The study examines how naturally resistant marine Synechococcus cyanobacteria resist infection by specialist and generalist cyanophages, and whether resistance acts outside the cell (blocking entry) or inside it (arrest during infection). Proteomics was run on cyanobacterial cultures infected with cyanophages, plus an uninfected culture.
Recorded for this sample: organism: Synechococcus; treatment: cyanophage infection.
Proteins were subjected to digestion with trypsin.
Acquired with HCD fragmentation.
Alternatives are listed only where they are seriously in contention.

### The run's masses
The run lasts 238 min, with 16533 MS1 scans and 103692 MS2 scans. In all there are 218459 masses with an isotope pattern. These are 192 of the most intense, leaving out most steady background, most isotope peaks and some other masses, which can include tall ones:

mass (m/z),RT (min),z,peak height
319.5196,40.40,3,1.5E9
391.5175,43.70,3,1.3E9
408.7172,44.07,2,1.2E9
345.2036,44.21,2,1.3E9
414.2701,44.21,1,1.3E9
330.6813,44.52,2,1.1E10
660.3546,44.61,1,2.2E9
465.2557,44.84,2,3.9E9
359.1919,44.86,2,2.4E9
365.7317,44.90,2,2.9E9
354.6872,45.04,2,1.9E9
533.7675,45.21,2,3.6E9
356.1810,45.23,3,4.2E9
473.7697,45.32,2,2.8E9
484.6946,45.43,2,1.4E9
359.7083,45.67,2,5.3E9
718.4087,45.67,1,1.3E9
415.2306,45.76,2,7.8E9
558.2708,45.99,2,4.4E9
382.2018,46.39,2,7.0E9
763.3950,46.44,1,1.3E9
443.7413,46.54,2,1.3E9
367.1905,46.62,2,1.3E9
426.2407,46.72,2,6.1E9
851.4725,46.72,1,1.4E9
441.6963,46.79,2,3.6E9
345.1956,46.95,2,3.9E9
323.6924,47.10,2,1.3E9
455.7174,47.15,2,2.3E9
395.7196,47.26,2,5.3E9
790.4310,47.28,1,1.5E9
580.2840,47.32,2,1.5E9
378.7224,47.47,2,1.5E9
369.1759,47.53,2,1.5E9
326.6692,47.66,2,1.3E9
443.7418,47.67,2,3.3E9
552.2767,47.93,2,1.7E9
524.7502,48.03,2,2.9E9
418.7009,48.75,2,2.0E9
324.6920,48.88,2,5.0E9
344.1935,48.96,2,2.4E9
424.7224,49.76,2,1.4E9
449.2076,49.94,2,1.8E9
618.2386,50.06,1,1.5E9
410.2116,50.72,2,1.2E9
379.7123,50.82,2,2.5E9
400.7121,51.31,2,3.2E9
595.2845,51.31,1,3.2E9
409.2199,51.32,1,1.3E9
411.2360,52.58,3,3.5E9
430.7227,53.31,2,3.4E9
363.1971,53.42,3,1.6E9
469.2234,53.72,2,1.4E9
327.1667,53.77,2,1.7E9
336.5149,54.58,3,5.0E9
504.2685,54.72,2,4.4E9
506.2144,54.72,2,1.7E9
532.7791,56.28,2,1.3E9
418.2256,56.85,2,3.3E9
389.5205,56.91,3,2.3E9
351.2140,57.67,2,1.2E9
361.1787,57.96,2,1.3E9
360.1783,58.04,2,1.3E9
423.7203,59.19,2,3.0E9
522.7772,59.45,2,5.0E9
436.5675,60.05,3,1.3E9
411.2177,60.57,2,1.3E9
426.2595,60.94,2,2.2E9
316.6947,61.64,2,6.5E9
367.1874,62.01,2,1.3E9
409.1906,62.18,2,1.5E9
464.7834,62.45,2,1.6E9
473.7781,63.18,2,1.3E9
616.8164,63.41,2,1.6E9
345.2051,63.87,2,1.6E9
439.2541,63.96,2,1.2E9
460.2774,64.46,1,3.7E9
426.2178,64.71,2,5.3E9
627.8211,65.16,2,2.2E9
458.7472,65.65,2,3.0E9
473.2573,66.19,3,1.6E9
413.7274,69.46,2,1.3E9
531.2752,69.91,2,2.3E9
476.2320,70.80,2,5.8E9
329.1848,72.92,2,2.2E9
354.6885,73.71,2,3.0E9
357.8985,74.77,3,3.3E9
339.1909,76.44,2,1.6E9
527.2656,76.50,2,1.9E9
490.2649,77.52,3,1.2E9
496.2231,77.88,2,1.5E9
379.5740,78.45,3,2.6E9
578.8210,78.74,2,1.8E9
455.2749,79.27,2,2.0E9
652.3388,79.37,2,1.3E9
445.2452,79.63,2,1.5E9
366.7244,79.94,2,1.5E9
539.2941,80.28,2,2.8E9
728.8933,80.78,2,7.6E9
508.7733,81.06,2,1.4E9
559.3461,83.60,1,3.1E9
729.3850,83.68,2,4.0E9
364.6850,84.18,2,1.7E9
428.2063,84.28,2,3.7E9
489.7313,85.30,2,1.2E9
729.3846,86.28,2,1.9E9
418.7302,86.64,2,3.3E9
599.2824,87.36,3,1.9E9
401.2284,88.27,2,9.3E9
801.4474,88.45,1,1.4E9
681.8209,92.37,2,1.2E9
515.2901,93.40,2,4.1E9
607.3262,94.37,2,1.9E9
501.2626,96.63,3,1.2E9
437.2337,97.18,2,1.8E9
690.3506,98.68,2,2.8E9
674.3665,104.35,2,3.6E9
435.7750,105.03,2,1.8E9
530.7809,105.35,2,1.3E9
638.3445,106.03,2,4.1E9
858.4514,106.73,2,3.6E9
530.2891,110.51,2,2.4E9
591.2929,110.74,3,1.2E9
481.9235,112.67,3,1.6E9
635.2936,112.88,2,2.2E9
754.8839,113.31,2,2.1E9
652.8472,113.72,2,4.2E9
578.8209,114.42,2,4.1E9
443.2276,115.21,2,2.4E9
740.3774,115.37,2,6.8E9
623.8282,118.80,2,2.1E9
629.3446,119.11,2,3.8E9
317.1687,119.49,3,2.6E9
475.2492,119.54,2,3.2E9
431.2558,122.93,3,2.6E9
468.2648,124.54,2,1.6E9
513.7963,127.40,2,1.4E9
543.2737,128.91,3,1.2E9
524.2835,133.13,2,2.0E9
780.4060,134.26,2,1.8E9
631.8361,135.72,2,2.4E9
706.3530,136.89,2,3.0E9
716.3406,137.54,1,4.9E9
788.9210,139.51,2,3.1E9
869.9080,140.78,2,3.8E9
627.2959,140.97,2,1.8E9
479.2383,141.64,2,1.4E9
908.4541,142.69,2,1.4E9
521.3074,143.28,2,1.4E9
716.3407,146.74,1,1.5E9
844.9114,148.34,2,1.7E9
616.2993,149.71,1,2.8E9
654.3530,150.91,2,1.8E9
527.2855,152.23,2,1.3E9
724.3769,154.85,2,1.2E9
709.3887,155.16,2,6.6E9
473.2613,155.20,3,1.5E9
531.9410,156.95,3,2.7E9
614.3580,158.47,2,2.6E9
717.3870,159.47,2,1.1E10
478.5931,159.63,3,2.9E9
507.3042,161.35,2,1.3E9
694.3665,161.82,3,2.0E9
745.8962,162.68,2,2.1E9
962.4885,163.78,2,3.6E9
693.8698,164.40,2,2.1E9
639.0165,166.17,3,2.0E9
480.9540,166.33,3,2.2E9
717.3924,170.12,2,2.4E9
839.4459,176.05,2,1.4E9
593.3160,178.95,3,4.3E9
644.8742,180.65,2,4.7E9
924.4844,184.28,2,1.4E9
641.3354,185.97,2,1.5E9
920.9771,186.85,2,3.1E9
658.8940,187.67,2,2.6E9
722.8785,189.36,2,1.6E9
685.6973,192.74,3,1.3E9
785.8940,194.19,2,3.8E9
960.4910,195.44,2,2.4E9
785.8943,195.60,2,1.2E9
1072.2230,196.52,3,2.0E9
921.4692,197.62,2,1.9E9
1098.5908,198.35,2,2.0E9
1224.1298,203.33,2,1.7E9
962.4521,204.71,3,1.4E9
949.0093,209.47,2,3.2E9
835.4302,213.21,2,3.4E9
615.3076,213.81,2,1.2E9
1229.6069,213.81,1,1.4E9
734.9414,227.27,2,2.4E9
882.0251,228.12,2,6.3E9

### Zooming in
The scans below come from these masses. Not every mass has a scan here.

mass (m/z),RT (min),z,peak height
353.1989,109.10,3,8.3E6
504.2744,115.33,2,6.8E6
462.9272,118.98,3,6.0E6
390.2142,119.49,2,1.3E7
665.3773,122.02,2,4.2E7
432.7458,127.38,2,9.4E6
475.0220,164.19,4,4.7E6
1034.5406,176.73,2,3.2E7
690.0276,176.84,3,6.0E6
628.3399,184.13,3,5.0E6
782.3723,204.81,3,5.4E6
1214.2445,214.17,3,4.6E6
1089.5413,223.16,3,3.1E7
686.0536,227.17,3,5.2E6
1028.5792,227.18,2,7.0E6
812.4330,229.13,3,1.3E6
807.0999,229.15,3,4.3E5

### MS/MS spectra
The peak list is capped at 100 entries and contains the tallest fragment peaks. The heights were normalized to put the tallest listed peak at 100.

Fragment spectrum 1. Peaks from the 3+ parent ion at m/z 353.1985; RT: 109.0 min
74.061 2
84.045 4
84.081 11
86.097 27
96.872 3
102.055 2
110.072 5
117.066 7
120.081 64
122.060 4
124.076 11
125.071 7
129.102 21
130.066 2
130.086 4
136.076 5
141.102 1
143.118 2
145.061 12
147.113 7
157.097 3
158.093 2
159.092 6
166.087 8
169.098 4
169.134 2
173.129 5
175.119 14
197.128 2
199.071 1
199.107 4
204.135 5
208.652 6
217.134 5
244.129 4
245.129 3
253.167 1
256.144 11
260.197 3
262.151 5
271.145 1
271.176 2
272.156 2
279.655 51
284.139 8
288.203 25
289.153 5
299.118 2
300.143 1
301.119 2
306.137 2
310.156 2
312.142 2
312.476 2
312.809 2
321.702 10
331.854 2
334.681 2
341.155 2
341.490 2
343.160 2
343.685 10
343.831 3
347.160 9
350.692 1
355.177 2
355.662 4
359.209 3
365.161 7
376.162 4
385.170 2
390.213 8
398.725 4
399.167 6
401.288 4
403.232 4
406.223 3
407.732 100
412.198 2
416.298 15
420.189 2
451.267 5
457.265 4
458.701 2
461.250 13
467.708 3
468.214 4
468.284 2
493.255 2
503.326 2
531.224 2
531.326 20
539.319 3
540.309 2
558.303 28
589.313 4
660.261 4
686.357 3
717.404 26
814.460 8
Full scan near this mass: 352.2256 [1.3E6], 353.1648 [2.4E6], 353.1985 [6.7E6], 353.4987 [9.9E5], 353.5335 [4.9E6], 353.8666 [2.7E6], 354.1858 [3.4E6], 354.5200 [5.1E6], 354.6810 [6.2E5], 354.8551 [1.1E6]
Ions assigned:
147.113  y1 +K
74.061  y1++
416.298  y3 +LR
208.652  y3++
531.326  y4 +D
717.404  y5 +W
359.209  y5++
814.460  y6 +P
407.732  y6++
272.156  y6+++
457.265  y7++ +V
145.061  b2 +SG
244.129  b3 +V
129.102  y1-H2O
130.086  y1-NH3
350.692  y5-NH3++
398.725  y6-H2O++
117.066  a2
399.167  int PWD
84.081  imm K-NH3
86.097  imm L/I
159.092  imm W
Proposed peptides: {"SGVPWDLRK": "99%"}

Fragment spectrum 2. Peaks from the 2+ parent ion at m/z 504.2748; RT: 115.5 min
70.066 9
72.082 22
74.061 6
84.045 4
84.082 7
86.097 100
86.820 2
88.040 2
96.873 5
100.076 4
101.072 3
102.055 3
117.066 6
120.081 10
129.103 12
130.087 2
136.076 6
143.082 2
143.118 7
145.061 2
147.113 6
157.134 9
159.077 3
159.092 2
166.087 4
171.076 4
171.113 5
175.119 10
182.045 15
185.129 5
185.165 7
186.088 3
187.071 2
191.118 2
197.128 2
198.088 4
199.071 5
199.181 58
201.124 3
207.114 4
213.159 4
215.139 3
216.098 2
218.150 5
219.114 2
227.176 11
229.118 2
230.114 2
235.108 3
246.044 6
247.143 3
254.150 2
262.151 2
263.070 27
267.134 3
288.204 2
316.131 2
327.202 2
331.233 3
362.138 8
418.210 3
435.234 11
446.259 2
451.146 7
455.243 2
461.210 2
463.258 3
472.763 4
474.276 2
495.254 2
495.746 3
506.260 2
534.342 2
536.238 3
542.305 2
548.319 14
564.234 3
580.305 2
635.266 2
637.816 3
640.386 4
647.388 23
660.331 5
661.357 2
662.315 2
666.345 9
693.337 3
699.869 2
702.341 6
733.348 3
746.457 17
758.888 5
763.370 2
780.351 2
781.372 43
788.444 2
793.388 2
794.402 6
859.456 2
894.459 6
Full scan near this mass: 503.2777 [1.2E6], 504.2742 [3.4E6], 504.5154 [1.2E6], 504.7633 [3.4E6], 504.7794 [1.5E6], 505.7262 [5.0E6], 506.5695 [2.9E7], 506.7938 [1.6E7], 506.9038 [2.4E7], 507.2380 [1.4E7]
Ions assigned:
147.113  y1 +K
218.150  y2 +A
331.233  y3 +I
446.259  y4 +D
666.345  y6 +GY
781.372  y7 +D
894.459  y8 +I
227.176  b2 +LI
129.103  y1-H2O
130.087  y1-NH3
201.124  y2-NH3
199.181  a2
451.146  int DGYD
84.082  imm K-NH3
86.097  imm L/I
88.040  imm D
136.076  imm Y
Proposed peptides: {"LIDGYDIAK": "99%"}

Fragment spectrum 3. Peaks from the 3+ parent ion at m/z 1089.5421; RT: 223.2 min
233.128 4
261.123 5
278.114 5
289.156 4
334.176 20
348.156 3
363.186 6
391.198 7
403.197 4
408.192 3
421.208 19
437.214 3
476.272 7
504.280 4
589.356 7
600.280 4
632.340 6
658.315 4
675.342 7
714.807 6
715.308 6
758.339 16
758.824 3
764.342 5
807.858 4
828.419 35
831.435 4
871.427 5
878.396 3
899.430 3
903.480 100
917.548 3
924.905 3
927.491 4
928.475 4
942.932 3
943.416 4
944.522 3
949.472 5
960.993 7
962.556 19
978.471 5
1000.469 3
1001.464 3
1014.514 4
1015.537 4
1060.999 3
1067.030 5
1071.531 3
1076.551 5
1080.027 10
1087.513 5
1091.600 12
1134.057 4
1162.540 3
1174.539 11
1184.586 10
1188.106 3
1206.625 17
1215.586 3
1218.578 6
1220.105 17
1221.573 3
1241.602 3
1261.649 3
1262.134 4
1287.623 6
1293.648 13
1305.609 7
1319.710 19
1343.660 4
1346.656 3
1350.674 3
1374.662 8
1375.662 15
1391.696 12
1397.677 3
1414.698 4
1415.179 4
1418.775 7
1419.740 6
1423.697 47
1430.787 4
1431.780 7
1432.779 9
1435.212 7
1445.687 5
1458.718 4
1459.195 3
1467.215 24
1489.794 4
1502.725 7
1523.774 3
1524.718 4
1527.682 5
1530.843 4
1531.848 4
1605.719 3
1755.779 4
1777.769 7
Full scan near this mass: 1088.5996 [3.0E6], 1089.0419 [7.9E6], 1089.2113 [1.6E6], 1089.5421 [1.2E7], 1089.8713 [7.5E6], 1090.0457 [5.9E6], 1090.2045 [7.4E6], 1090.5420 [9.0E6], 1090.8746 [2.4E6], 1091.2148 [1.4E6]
Ions assigned:
363.186  y3 +TDK
476.272  y4 +L
589.356  y5 +L
962.556  y8 +PYI
1091.600  y9 +E
1206.625  y10 +D
1319.710  y11 +L
1418.775  y12 +V
1489.794  y13 +A
1076.551  y18++
1134.057  y19++ +D
1184.586  y20++ +T
1220.105  y21++ +A
1293.648  y22++ +F
1423.697  y24++ +PY
1467.215  y25++ +S
978.471  y25+++
1523.774  y26++ +I
334.176  b3 +GYI
421.208  b4 +S
899.430  b8
1000.469  b9 +T
1777.769  b15
924.905  b16++ +A
1188.106  y21-CH4SO++
1391.696  y24-CH4SO++
1414.698  y24-H2O++
1415.179  y24-NH3++
1435.212  y25-CH4SO++
403.197  b4-H2O
348.156  int SPY
408.192  int PYF
1001.464  b9 isotope
Proposed peptides: {"GYISPYFATDTERM[+15.9949]EAVLDEPYILLTDK": "90%"}

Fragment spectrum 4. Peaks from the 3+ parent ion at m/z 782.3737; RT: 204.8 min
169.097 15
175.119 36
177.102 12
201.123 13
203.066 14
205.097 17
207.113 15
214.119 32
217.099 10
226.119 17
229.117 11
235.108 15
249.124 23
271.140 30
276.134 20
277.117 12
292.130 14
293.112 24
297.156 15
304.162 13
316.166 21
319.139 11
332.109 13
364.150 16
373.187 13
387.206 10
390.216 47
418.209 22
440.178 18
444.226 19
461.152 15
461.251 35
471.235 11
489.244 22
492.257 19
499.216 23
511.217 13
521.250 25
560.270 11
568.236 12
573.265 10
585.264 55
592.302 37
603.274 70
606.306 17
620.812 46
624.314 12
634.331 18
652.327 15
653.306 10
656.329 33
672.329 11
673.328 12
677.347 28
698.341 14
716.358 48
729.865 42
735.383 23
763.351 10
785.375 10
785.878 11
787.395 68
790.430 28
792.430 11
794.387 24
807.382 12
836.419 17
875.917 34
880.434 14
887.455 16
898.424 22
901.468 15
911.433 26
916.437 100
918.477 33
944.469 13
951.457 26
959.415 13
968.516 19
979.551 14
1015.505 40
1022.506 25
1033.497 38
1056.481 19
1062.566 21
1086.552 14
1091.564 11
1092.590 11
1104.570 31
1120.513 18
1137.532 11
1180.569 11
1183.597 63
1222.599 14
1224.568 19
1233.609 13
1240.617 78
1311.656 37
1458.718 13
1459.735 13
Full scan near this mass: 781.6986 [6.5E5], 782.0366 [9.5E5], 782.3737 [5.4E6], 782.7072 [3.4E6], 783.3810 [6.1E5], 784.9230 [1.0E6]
Ions assigned:
175.119  y1 +R
521.250  y5
634.331  y6 +L
735.383  y7 +T
836.419  y8 +T
951.457  y9 +D
271.140  b3 +QAA
1022.506  b9
1137.532  b10 +D
217.099  y4-NH3++
887.455  y9-CH4SO
763.351  b7-NH3
1120.513  b10-NH3
560.270  b10-H2O++
653.306  b11-H2O++
Proposed peptides: {"QAAQMHLIEDWADTTLAM[+15.9949]AGR": "90%"}

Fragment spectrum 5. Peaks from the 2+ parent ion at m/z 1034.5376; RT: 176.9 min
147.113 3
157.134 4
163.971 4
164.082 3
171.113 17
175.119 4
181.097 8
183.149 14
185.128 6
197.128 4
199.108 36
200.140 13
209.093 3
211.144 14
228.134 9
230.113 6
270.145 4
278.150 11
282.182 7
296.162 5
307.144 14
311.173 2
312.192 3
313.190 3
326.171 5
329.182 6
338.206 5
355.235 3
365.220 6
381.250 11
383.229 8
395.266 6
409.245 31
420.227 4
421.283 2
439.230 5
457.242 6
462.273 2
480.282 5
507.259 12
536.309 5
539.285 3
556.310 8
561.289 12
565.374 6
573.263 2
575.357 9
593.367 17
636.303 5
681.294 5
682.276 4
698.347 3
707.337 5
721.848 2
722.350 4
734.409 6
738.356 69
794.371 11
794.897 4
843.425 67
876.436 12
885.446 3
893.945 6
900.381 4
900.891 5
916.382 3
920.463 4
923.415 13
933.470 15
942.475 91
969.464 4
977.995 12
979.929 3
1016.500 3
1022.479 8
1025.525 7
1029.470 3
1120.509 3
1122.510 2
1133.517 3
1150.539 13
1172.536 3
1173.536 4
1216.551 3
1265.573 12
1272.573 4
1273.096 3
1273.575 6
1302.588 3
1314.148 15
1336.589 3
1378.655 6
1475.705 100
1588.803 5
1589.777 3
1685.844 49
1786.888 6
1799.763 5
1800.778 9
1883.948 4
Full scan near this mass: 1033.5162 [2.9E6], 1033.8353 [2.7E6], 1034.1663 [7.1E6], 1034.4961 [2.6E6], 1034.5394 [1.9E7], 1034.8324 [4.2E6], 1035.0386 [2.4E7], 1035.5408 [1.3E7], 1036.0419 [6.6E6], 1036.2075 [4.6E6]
Ions assigned:
147.113  y1 +K
307.144  y2 +C[+57.0215]
420.227  y3 +L
507.259  y4 +S
636.303  y5 +E
707.337  y6 +A
794.371  y7 +S
923.415  y8 +E
1022.479  y9 +V
1150.539  y10 +Q
1265.573  y11 +D
1378.655  y12 +L
1475.705  y13 +P
738.356  y13++
1588.803  y14 +L
794.897  y14++
1685.844  y15 +P
843.425  y15++
1786.888  y16 +T
893.945  y16++
1883.948  y17 +P
942.475  y17++
977.995  y18++ +A
185.128  b2 +LA
282.182  b3 +P
383.229  b4 +T
480.282  b5 +P
593.367  b6 +L
1133.517  y10-NH3
933.470  y17-H2O++
365.220  b4-H2O
462.273  b5-H2O
575.357  b6-H2O
157.134  a2
355.235  a4
565.374  a6
1025.525  precursor-H2O++
171.113  int PT-CO
181.097  int PT-H2O
183.149  int PL-CO
199.108  int PT
200.140  int QV-CO
211.144  int PL
228.134  int QV
270.145  int APT
278.150  int PTP-H2O
296.162  int PTP
312.192  int TPL
326.171  int PLD
409.245  int PTPL
421.283  int PLPL
536.309  int PLPLD
Proposed peptides: {"LAPTPLPLDQVESAESLC[+57.0215]K": "99%"}

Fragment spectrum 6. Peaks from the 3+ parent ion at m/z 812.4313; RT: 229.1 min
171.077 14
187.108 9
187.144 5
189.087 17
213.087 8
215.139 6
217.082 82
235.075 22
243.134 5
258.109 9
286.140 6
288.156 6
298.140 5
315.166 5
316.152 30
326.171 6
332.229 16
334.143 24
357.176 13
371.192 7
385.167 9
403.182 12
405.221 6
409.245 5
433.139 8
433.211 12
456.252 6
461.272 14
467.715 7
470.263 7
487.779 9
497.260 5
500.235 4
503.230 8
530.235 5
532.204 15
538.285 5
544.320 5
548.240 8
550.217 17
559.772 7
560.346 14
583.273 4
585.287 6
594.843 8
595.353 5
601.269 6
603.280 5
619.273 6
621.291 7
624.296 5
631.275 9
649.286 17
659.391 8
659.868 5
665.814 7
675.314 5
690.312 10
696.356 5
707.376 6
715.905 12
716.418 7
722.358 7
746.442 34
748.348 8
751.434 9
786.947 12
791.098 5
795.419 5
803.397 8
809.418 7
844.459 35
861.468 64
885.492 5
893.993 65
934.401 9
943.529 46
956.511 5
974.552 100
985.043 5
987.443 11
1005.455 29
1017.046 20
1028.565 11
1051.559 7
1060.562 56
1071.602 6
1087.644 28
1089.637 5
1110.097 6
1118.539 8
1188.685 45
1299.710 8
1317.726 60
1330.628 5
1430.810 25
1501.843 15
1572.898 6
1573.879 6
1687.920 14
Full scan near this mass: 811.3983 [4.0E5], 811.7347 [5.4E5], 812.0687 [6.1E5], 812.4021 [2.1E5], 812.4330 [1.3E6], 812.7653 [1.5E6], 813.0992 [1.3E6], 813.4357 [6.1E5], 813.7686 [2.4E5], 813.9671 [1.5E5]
Ions assigned:
332.229  y3 +GKK
461.272  y4 +E
560.346  y5 +V
746.442  y7 +SV
861.468  y8 +D
974.552  y9 +I
487.779  y9++
1087.644  y10 +I
544.320  y10++
1188.685  y11 +T
594.843  y11++
1317.726  y12 +E
1430.810  y13 +I
715.905  y13++
1501.843  y14 +A
751.434  y14++
1572.898  y15 +A
786.947  y15++
1687.920  y16 +D
844.459  y16++
893.993  y17++ +V
943.529  y18++ +V
1017.046  y19++ +M[+15.9949]
1060.562  y20++ +S
707.376  y20+++
1110.097  y21++ +V
217.082  b2 +TD
316.152  b3 +V
403.182  b4 +S
550.217  b5 +M[+15.9949]
649.286  b6 +V
748.348  b7 +V
1005.455  b10 +DAA
1118.539  b11 +I
1299.710  y12-H2O
985.043  y19-CH4SO++
1028.565  y20-CH4SO++
1051.559  y20-H2O++
298.140  b3-H2O
532.204  b5-H2O
585.287  b6-CH4SO
631.275  b6-H2O
987.443  b10-H2O
1330.628  b13-H2O
189.087  a2
288.156  a3
621.291  a6
187.108  int VS
187.144  int TI-CO
215.139  int TI
235.075  int SM[+15.9949]
243.134  int IE
258.109  int DAA
286.140  int VDA
315.166  int EGK
334.143  int VSM[+15.9949]
357.176  int VDAA
371.192  int DAAI
433.211  int VSM[+15.9949]V
Proposed peptides: {"TDVSM[+15.9949]VVDAAIETIIDSVVEGKK": "90%"}

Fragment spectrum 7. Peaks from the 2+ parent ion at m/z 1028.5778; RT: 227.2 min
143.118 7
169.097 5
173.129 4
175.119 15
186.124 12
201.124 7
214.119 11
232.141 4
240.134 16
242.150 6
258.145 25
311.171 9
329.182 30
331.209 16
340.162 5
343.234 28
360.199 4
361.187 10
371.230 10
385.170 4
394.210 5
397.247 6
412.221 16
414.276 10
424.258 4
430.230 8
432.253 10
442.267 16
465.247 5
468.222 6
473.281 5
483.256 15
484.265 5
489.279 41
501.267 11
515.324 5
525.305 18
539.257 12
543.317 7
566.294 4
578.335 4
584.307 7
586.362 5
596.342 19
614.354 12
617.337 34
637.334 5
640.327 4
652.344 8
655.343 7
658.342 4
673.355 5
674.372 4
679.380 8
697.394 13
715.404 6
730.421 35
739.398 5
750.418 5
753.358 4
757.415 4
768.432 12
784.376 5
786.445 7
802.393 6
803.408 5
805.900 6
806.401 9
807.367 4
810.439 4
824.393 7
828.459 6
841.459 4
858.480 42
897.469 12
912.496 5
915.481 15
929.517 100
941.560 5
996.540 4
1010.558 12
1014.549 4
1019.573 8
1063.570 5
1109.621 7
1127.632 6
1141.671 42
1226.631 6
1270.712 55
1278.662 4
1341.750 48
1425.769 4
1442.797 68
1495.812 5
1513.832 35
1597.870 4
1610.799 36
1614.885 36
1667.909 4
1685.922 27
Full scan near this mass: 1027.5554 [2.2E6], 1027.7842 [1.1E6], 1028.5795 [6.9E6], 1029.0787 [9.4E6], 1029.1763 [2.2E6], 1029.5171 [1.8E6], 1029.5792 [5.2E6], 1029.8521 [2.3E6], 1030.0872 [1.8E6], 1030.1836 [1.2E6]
Ions assigned:
175.119  y1 +R
331.209  y3 +GV
432.253  y4 +T
489.279  y5 +G
617.337  y6 +Q
730.421  y7 +L
858.480  y8 +Q
929.517  y9 +A
1141.671  y11 +LV
1270.712  y12 +E
1341.750  y13 +A
1442.797  y14 +T
1513.832  y15 +A
757.415  y15++
1614.885  y16 +T
1685.922  y17 +A
201.124  b2 +LS
258.145  b3 +G
371.230  b4 +I
442.267  b5 +A
543.317  b6 +T
614.354  b7 +A
715.404  b8 +T
915.481  b10 +AE
1127.632  b12 +LV
841.459  y8-NH3
912.496  y9-NH3
1425.769  y14-NH3
1495.812  y15-H2O
1597.870  y16-NH3
1667.909  y17-H2O
240.134  b3-H2O
424.258  b5-H2O
525.305  b6-H2O
596.342  b7-H2O
697.394  b8-H2O
768.432  b9-H2O
897.469  b10-H2O
1010.558  b11-H2O
1109.621  b12-H2O
173.129  a2
343.234  a4
1019.573  precursor-H2O++
242.150  int QL
329.182  int SGIA
Proposed peptides: {"LSGIATATAELVAQLQGTGVR": "98%"}

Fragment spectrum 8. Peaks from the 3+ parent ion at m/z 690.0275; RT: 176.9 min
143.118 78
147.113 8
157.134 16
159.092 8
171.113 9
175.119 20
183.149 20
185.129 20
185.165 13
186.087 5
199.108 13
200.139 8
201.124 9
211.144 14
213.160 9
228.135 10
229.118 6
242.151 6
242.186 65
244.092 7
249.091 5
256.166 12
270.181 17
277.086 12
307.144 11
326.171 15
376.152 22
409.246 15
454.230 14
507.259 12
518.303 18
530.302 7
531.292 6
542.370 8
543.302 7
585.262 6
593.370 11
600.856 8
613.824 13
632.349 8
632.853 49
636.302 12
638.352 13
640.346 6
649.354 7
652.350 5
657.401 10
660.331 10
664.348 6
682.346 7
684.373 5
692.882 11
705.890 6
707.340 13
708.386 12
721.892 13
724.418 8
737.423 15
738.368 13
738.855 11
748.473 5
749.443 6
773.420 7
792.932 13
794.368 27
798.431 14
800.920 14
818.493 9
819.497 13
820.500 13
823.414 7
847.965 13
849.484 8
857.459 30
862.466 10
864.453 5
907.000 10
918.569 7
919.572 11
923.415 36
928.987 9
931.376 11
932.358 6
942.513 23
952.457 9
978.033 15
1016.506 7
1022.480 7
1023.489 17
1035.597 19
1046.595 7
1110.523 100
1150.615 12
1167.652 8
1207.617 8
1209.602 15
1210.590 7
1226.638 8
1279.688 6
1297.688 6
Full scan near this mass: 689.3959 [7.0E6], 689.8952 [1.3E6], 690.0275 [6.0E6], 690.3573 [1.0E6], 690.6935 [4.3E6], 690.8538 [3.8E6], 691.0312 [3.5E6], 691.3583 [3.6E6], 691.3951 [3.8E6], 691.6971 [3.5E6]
The same neutral mass as scan 5, at another charge and at about the same time. The peaks in common include scan 5's y1, y2, y4, y5, y6, y7, y8 and y9.
Ions assigned:
147.113  y1 +K
307.144  y2 +C[+57.0215]
507.259  y4 +SL
636.302  y5 +E
707.340  y6 +A
794.368  y7 +S
923.415  y8 +E
1022.480  y9 +V
185.129  b2 +LA
593.370  b6
1046.595  b10
157.134  a2
Proposed peptides: {"LAPTPLPLDQVESAESLC[+57.0215]K": "90%"}

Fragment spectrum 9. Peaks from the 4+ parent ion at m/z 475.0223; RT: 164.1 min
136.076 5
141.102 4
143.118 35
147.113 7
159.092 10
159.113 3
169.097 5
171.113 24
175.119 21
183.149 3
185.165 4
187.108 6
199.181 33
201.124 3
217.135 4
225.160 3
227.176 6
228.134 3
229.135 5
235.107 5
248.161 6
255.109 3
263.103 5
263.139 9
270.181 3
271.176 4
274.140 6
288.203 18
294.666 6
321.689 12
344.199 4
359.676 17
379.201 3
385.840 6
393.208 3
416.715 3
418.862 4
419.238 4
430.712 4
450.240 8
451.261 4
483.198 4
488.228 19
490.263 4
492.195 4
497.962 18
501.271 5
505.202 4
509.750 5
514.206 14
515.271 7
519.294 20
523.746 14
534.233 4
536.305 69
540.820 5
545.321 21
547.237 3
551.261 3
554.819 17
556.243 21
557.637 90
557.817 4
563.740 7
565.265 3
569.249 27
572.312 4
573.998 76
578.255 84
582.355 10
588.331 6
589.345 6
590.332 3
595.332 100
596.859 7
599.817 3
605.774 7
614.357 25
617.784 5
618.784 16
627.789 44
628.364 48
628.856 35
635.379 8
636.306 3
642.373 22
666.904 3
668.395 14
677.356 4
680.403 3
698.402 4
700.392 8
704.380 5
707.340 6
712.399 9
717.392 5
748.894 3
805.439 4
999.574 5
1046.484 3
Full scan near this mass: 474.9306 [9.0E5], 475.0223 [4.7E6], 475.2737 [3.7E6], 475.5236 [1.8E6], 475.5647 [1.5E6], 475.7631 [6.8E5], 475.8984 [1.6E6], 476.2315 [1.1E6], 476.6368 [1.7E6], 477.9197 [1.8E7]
Ions assigned:
175.119  y1 +R
288.203  y2 +L
545.321  y4 +AW
642.373  y5 +P
321.689  y5++
999.574  y8 +PLF
700.392  y11++ +PM[+15.9949]R
519.294  y12+++ +R
557.637  y13+++ +D
595.332  y14+++ +I
227.176  b2 +LI
554.819  b9++
419.238  b10+++ +F
712.399  b12++ +PA
805.439  b13++ +W
271.176  y2-NH3
229.135  y3-NH3++
199.181  a2
159.092  imm W
Proposed peptides: {"LIDRPM[+15.9949]RPLFPAWLR": "99%"}

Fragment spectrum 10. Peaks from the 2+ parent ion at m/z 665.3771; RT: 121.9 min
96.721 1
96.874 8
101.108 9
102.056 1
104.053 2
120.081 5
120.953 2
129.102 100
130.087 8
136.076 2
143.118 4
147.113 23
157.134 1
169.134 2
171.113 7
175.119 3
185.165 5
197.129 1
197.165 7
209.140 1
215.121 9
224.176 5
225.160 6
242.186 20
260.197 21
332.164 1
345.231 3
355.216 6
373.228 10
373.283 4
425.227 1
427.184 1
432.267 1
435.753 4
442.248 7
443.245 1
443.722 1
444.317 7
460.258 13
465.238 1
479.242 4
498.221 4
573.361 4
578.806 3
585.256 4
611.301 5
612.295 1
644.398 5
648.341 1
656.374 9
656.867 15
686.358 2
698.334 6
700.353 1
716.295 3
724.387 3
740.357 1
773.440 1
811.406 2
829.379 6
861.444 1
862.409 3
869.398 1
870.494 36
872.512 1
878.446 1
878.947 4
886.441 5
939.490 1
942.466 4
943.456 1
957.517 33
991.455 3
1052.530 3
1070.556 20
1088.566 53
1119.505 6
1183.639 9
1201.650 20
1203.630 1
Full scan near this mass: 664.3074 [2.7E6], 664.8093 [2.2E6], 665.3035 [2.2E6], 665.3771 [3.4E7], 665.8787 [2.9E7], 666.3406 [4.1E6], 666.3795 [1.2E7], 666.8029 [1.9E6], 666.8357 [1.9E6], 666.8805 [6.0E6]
Ions assigned:
147.113  y1 +K
260.197  y2 +L
373.283  y3 +I
444.317  y4 +A
573.361  y5 +E
644.398  y6 +A
773.440  y7 +E
870.494  y8 +P
435.753  y8++
957.517  y9 +S
1088.566  y10 +M
1201.650  y11 +L
242.186  b2 +KL
373.228  b3 +M
460.258  b4 +S
686.358  b6 +PE
886.441  b8 +AE
443.722  b8++
479.242  b9++ +A
1070.556  b10 +I
1183.639  b11 +L
129.102  y1-H2O
130.087  y1-NH3
224.176  b2-H2O
225.160  b2-NH3
355.216  b3-H2O
442.248  b4-H2O
101.108  a1
345.231  a3
432.267  a4
656.374  precursor-H2O++
656.867  precursor-NH3++
332.164  int LMS
427.184  int PEAE
498.221  int PEAEA
611.301  int PEAEAI
102.056  imm E
104.053  imm M
Proposed peptides: {"KLMSPEAEAILK": "99%"}

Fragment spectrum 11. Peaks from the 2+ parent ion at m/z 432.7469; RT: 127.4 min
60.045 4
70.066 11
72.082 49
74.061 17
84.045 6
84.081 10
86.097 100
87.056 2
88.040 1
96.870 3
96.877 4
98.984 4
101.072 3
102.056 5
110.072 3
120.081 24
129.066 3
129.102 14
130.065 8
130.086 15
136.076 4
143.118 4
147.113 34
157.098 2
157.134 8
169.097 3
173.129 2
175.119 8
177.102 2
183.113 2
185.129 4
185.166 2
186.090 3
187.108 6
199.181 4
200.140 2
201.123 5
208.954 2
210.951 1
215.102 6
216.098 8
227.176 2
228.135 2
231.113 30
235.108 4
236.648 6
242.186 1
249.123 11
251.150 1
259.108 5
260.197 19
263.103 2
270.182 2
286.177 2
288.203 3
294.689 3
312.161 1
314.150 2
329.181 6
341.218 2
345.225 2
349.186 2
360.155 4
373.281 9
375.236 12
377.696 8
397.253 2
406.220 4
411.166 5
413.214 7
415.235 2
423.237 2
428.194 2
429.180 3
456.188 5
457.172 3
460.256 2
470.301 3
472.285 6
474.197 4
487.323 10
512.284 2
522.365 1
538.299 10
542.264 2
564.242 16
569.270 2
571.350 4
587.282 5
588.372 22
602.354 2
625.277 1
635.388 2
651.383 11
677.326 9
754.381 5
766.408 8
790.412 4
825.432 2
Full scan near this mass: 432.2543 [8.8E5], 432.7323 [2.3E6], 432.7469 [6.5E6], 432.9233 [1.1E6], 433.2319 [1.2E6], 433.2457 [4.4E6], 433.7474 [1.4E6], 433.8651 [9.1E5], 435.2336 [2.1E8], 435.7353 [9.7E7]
Ions assigned:
147.113  y1 +K
260.197  y2 +L
373.281  y3 +L
487.323  y4 +N
588.372  y5 +T
294.689  y5++
129.102  y1-H2O
130.086  y1-NH3
242.186  y2-H2O
470.301  y4-NH3
571.350  y5-NH3
286.177  y5-NH3++
259.108  b2-H2O
360.155  b3-H2O
474.197  b4-H2O
587.282  b5-H2O
102.056  a1
249.123  a2
329.181  int TNL
341.218  int NLL
74.061  imm T
84.045  imm E-H2O
84.081  imm K-NH3
86.097  imm L/I
87.056  imm N
120.081  imm F
Proposed peptides: {"EFTNLLK": "99%"}
Further peaks fit a co-eluting peptide: ERYDILLAGGQDHLK (4+, m/z 432.73): y3 397.253, y4 512.284, b4 564.242, b5 677.326, y7 754.381, b6 790.412

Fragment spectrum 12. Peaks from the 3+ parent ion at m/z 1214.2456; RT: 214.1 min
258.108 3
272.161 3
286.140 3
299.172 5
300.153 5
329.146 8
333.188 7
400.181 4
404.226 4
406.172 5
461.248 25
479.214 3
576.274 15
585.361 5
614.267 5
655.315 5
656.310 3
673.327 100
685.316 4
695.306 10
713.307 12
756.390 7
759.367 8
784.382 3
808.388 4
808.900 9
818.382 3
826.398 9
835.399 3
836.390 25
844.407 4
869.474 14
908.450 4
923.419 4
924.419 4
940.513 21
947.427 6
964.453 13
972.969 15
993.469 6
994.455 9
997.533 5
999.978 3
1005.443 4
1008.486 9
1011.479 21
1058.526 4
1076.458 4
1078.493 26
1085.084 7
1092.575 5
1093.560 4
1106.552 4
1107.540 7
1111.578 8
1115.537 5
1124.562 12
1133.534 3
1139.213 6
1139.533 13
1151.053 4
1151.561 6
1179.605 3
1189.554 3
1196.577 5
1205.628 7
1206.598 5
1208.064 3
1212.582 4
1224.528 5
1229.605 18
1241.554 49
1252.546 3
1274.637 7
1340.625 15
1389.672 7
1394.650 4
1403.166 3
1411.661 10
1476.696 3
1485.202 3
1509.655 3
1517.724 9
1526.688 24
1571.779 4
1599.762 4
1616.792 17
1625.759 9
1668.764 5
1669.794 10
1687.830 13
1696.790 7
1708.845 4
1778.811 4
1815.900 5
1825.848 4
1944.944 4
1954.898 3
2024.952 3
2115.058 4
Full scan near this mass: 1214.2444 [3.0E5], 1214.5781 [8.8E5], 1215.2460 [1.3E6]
Ions assigned: nothing assigned
Proposed peptides: no confident match

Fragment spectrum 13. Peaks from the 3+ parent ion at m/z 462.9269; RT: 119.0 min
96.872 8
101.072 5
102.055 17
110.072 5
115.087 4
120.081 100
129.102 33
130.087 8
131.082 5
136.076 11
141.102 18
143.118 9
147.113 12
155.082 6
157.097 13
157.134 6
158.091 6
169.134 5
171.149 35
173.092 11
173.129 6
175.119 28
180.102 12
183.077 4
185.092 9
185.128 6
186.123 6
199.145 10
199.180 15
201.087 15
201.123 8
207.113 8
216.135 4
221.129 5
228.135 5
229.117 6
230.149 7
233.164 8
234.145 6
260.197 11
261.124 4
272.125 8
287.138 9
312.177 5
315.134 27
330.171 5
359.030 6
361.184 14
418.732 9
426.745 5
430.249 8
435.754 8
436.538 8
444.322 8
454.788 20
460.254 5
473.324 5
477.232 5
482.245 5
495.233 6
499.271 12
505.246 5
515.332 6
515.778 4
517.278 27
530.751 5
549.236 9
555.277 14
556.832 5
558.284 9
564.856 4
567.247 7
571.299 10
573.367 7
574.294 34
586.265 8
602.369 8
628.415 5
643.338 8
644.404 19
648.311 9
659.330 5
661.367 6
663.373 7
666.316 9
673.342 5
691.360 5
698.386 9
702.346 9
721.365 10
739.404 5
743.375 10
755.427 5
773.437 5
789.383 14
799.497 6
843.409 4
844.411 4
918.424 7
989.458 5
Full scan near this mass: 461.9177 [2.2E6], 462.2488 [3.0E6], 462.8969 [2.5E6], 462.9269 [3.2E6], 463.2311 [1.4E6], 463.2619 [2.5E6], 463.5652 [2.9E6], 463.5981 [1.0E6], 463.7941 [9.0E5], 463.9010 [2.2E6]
Relative to scan 10, this peptide measures about 57.02 Da heavier. Shared peaks include that scan's y1, y2, y4, y5, y6, y7 and y8++. Moved by the same mass: scan 10's b3 to 430.249, b4 to 517.278, b6 to 743.375.
Ions assigned:
147.113  y1 +K
260.197  y2 +L
444.322  y4 +AI
573.367  y5 +E
644.404  y6 +A
773.437  y7 +E
435.754  y8++ +P
186.123  b1 +[+57.0215]-K
430.249  b3 +LM
517.278  b4 +S
743.375  b6 +PE
129.102  y1-H2O
130.087  y1-NH3
755.427  y7-H2O
426.745  y8-H2O++
141.102  b2-H2O++
207.113  b3-NH3++
499.271  b4-H2O
555.277  b10-H2O++
102.055  imm E
Proposed peptides: {"[+57.0215]-KLMSPEAEAILK": "50%", "K[+57.0215]LMSPEAEAILK": "35%"}
Too few site-determining ions to place the modification firmly.

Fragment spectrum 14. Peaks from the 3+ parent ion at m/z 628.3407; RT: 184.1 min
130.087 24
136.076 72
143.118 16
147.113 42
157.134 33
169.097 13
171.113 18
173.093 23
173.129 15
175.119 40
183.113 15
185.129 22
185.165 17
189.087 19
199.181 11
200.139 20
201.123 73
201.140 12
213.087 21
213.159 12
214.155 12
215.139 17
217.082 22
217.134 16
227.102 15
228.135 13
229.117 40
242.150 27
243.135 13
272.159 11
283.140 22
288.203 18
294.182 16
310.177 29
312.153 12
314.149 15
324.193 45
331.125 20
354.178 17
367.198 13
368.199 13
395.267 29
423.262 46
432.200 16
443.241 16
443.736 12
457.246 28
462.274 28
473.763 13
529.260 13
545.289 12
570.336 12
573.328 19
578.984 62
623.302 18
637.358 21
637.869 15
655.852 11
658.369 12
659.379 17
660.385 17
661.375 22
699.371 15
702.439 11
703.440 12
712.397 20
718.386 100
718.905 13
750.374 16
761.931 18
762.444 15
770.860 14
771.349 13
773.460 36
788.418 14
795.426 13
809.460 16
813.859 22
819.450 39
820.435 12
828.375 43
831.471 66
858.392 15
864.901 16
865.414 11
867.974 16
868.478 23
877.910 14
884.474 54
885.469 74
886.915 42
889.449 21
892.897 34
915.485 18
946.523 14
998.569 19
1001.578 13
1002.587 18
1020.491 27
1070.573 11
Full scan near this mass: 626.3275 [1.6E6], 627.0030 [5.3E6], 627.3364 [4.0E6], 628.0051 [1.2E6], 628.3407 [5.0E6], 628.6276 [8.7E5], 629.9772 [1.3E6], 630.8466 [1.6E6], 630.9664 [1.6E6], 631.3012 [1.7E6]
Ions assigned:
147.113  y1 +K
294.182  y2 +F
183.113  y3++ +A
462.274  y4 +P
809.460  y7 +SFL
946.523  y8 +H
473.763  y8++
655.852  y11++ +NIH
712.397  y12++ +I
761.931  y13++ +V
819.450  y14++ +D
867.974  y15++ +P
578.984  y15+++
130.087  y1-NH3
217.134  a2
868.478  y15++ isotope
Proposed peptides: {"FPDVINIHHSFLPAFK with an M+1 precursor": "90%"}

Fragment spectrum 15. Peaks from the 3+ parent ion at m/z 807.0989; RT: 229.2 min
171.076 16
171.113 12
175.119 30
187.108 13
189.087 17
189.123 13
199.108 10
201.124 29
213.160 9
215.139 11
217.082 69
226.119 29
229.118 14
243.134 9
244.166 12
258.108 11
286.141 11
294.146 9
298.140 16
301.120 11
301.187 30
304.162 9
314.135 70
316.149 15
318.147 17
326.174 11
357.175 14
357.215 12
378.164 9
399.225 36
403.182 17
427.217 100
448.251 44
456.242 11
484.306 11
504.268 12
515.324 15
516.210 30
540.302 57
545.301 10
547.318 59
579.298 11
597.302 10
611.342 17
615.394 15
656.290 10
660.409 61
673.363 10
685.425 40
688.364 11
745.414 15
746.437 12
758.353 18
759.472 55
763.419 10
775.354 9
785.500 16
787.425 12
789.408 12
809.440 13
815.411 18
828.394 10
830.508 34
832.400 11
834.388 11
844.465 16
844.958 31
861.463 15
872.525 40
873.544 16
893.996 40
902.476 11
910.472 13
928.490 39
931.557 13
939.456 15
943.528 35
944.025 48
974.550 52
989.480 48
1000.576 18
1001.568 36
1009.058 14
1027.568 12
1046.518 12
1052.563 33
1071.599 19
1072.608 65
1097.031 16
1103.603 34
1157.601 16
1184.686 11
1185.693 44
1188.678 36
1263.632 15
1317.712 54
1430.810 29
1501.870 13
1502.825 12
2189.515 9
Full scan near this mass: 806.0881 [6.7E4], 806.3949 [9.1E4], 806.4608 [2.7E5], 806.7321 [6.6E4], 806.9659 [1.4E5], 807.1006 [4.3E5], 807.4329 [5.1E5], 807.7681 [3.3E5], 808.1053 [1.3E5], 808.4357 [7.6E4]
Against scan 6, this peptide measures about 16.00 Da lighter. The peaks in common include that scan's y9, y11, y12, y13, y14, y16++, y17++ and y18++. Moved by the same mass, divided by the ion's charge: scan 6's b10 to 989.480, y19++ to 1009.058, y20++ to 1052.563.
Ions assigned:
746.437  y7
861.463  y8 +D
974.550  y9 +I
1188.678  y11 +TI
1317.712  y12 +E
1430.810  y13 +I
1501.870  y14 +A
844.465  y16++ +DA
893.996  y17++ +V
943.528  y18++ +V
1009.058  y19++ +M
1052.563  y20++ +S
217.082  b2 +TD
316.149  b3 +V
403.182  b4 +S
989.480  b10
298.140  b3-H2O
516.210  b5-H2O
189.087  a2
258.108  int DAA
286.141  int VDA
318.147  int VSM
357.175  int VDAA
944.025  y18++ isotope
Proposed peptides: {"TDVSMVVDAAIETIIDSVVEGKK": "90%"}

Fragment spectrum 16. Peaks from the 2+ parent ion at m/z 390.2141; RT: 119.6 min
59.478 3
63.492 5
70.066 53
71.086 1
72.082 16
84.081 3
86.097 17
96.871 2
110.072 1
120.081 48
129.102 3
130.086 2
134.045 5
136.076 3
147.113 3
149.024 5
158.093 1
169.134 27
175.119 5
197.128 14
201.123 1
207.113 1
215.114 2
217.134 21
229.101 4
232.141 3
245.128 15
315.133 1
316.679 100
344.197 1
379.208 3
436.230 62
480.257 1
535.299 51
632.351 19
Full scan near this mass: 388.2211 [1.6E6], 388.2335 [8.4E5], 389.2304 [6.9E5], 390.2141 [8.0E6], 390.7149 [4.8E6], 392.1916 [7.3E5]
Ions assigned:
175.119  y1 +R
232.141  y2 +G
379.208  y3 +F
436.230  y4 +G
535.299  y5 +V
632.351  y6 +P
316.679  y6++
245.128  b2 +FP
344.197  b3 +V
158.093  y1-NH3
215.114  y2-NH3
217.134  a2
169.134  int PV-CO
197.128  int PV
70.066  imm P
72.082  imm V
120.081  imm F
Proposed peptides: {"FPVGFGR": "99%"}

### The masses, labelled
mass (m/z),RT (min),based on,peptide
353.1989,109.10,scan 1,SGVPWDLRK
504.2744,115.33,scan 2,LIDGYDIAK
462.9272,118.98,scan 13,[+57.0215]-KLMSPEAEAILK (site uncertain)
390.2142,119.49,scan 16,FPVGFGR
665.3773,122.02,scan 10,KLMSPEAEAILK
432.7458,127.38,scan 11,EFTNLLK
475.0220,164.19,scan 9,LIDRPM[+15.9949]RPLFPAWLR
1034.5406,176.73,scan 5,LAPTPLPLDQVESAESLC[+57.0215]K
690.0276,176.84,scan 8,LAPTPLPLDQVESAESLC[+57.0215]K
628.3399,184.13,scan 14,FPDVINIHHSFLPAFK with an M+1 precursor
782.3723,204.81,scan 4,QAAQMHLIEDWADTTLAM[+15.9949]AGR
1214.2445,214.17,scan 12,unknown
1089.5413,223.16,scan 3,GYISPYFATDTERM[+15.9949]EAVLDEPYILLTDK
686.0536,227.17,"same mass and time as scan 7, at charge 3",LSGIATATAELVAQLQGTGVR
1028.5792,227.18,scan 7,LSGIATATAELVAQLQGTGVR
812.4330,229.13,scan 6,TDVSM[+15.9949]VVDAAIETIIDSVVEGKK
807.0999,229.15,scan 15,TDVSMVVDAAIETIIDSVVEGKK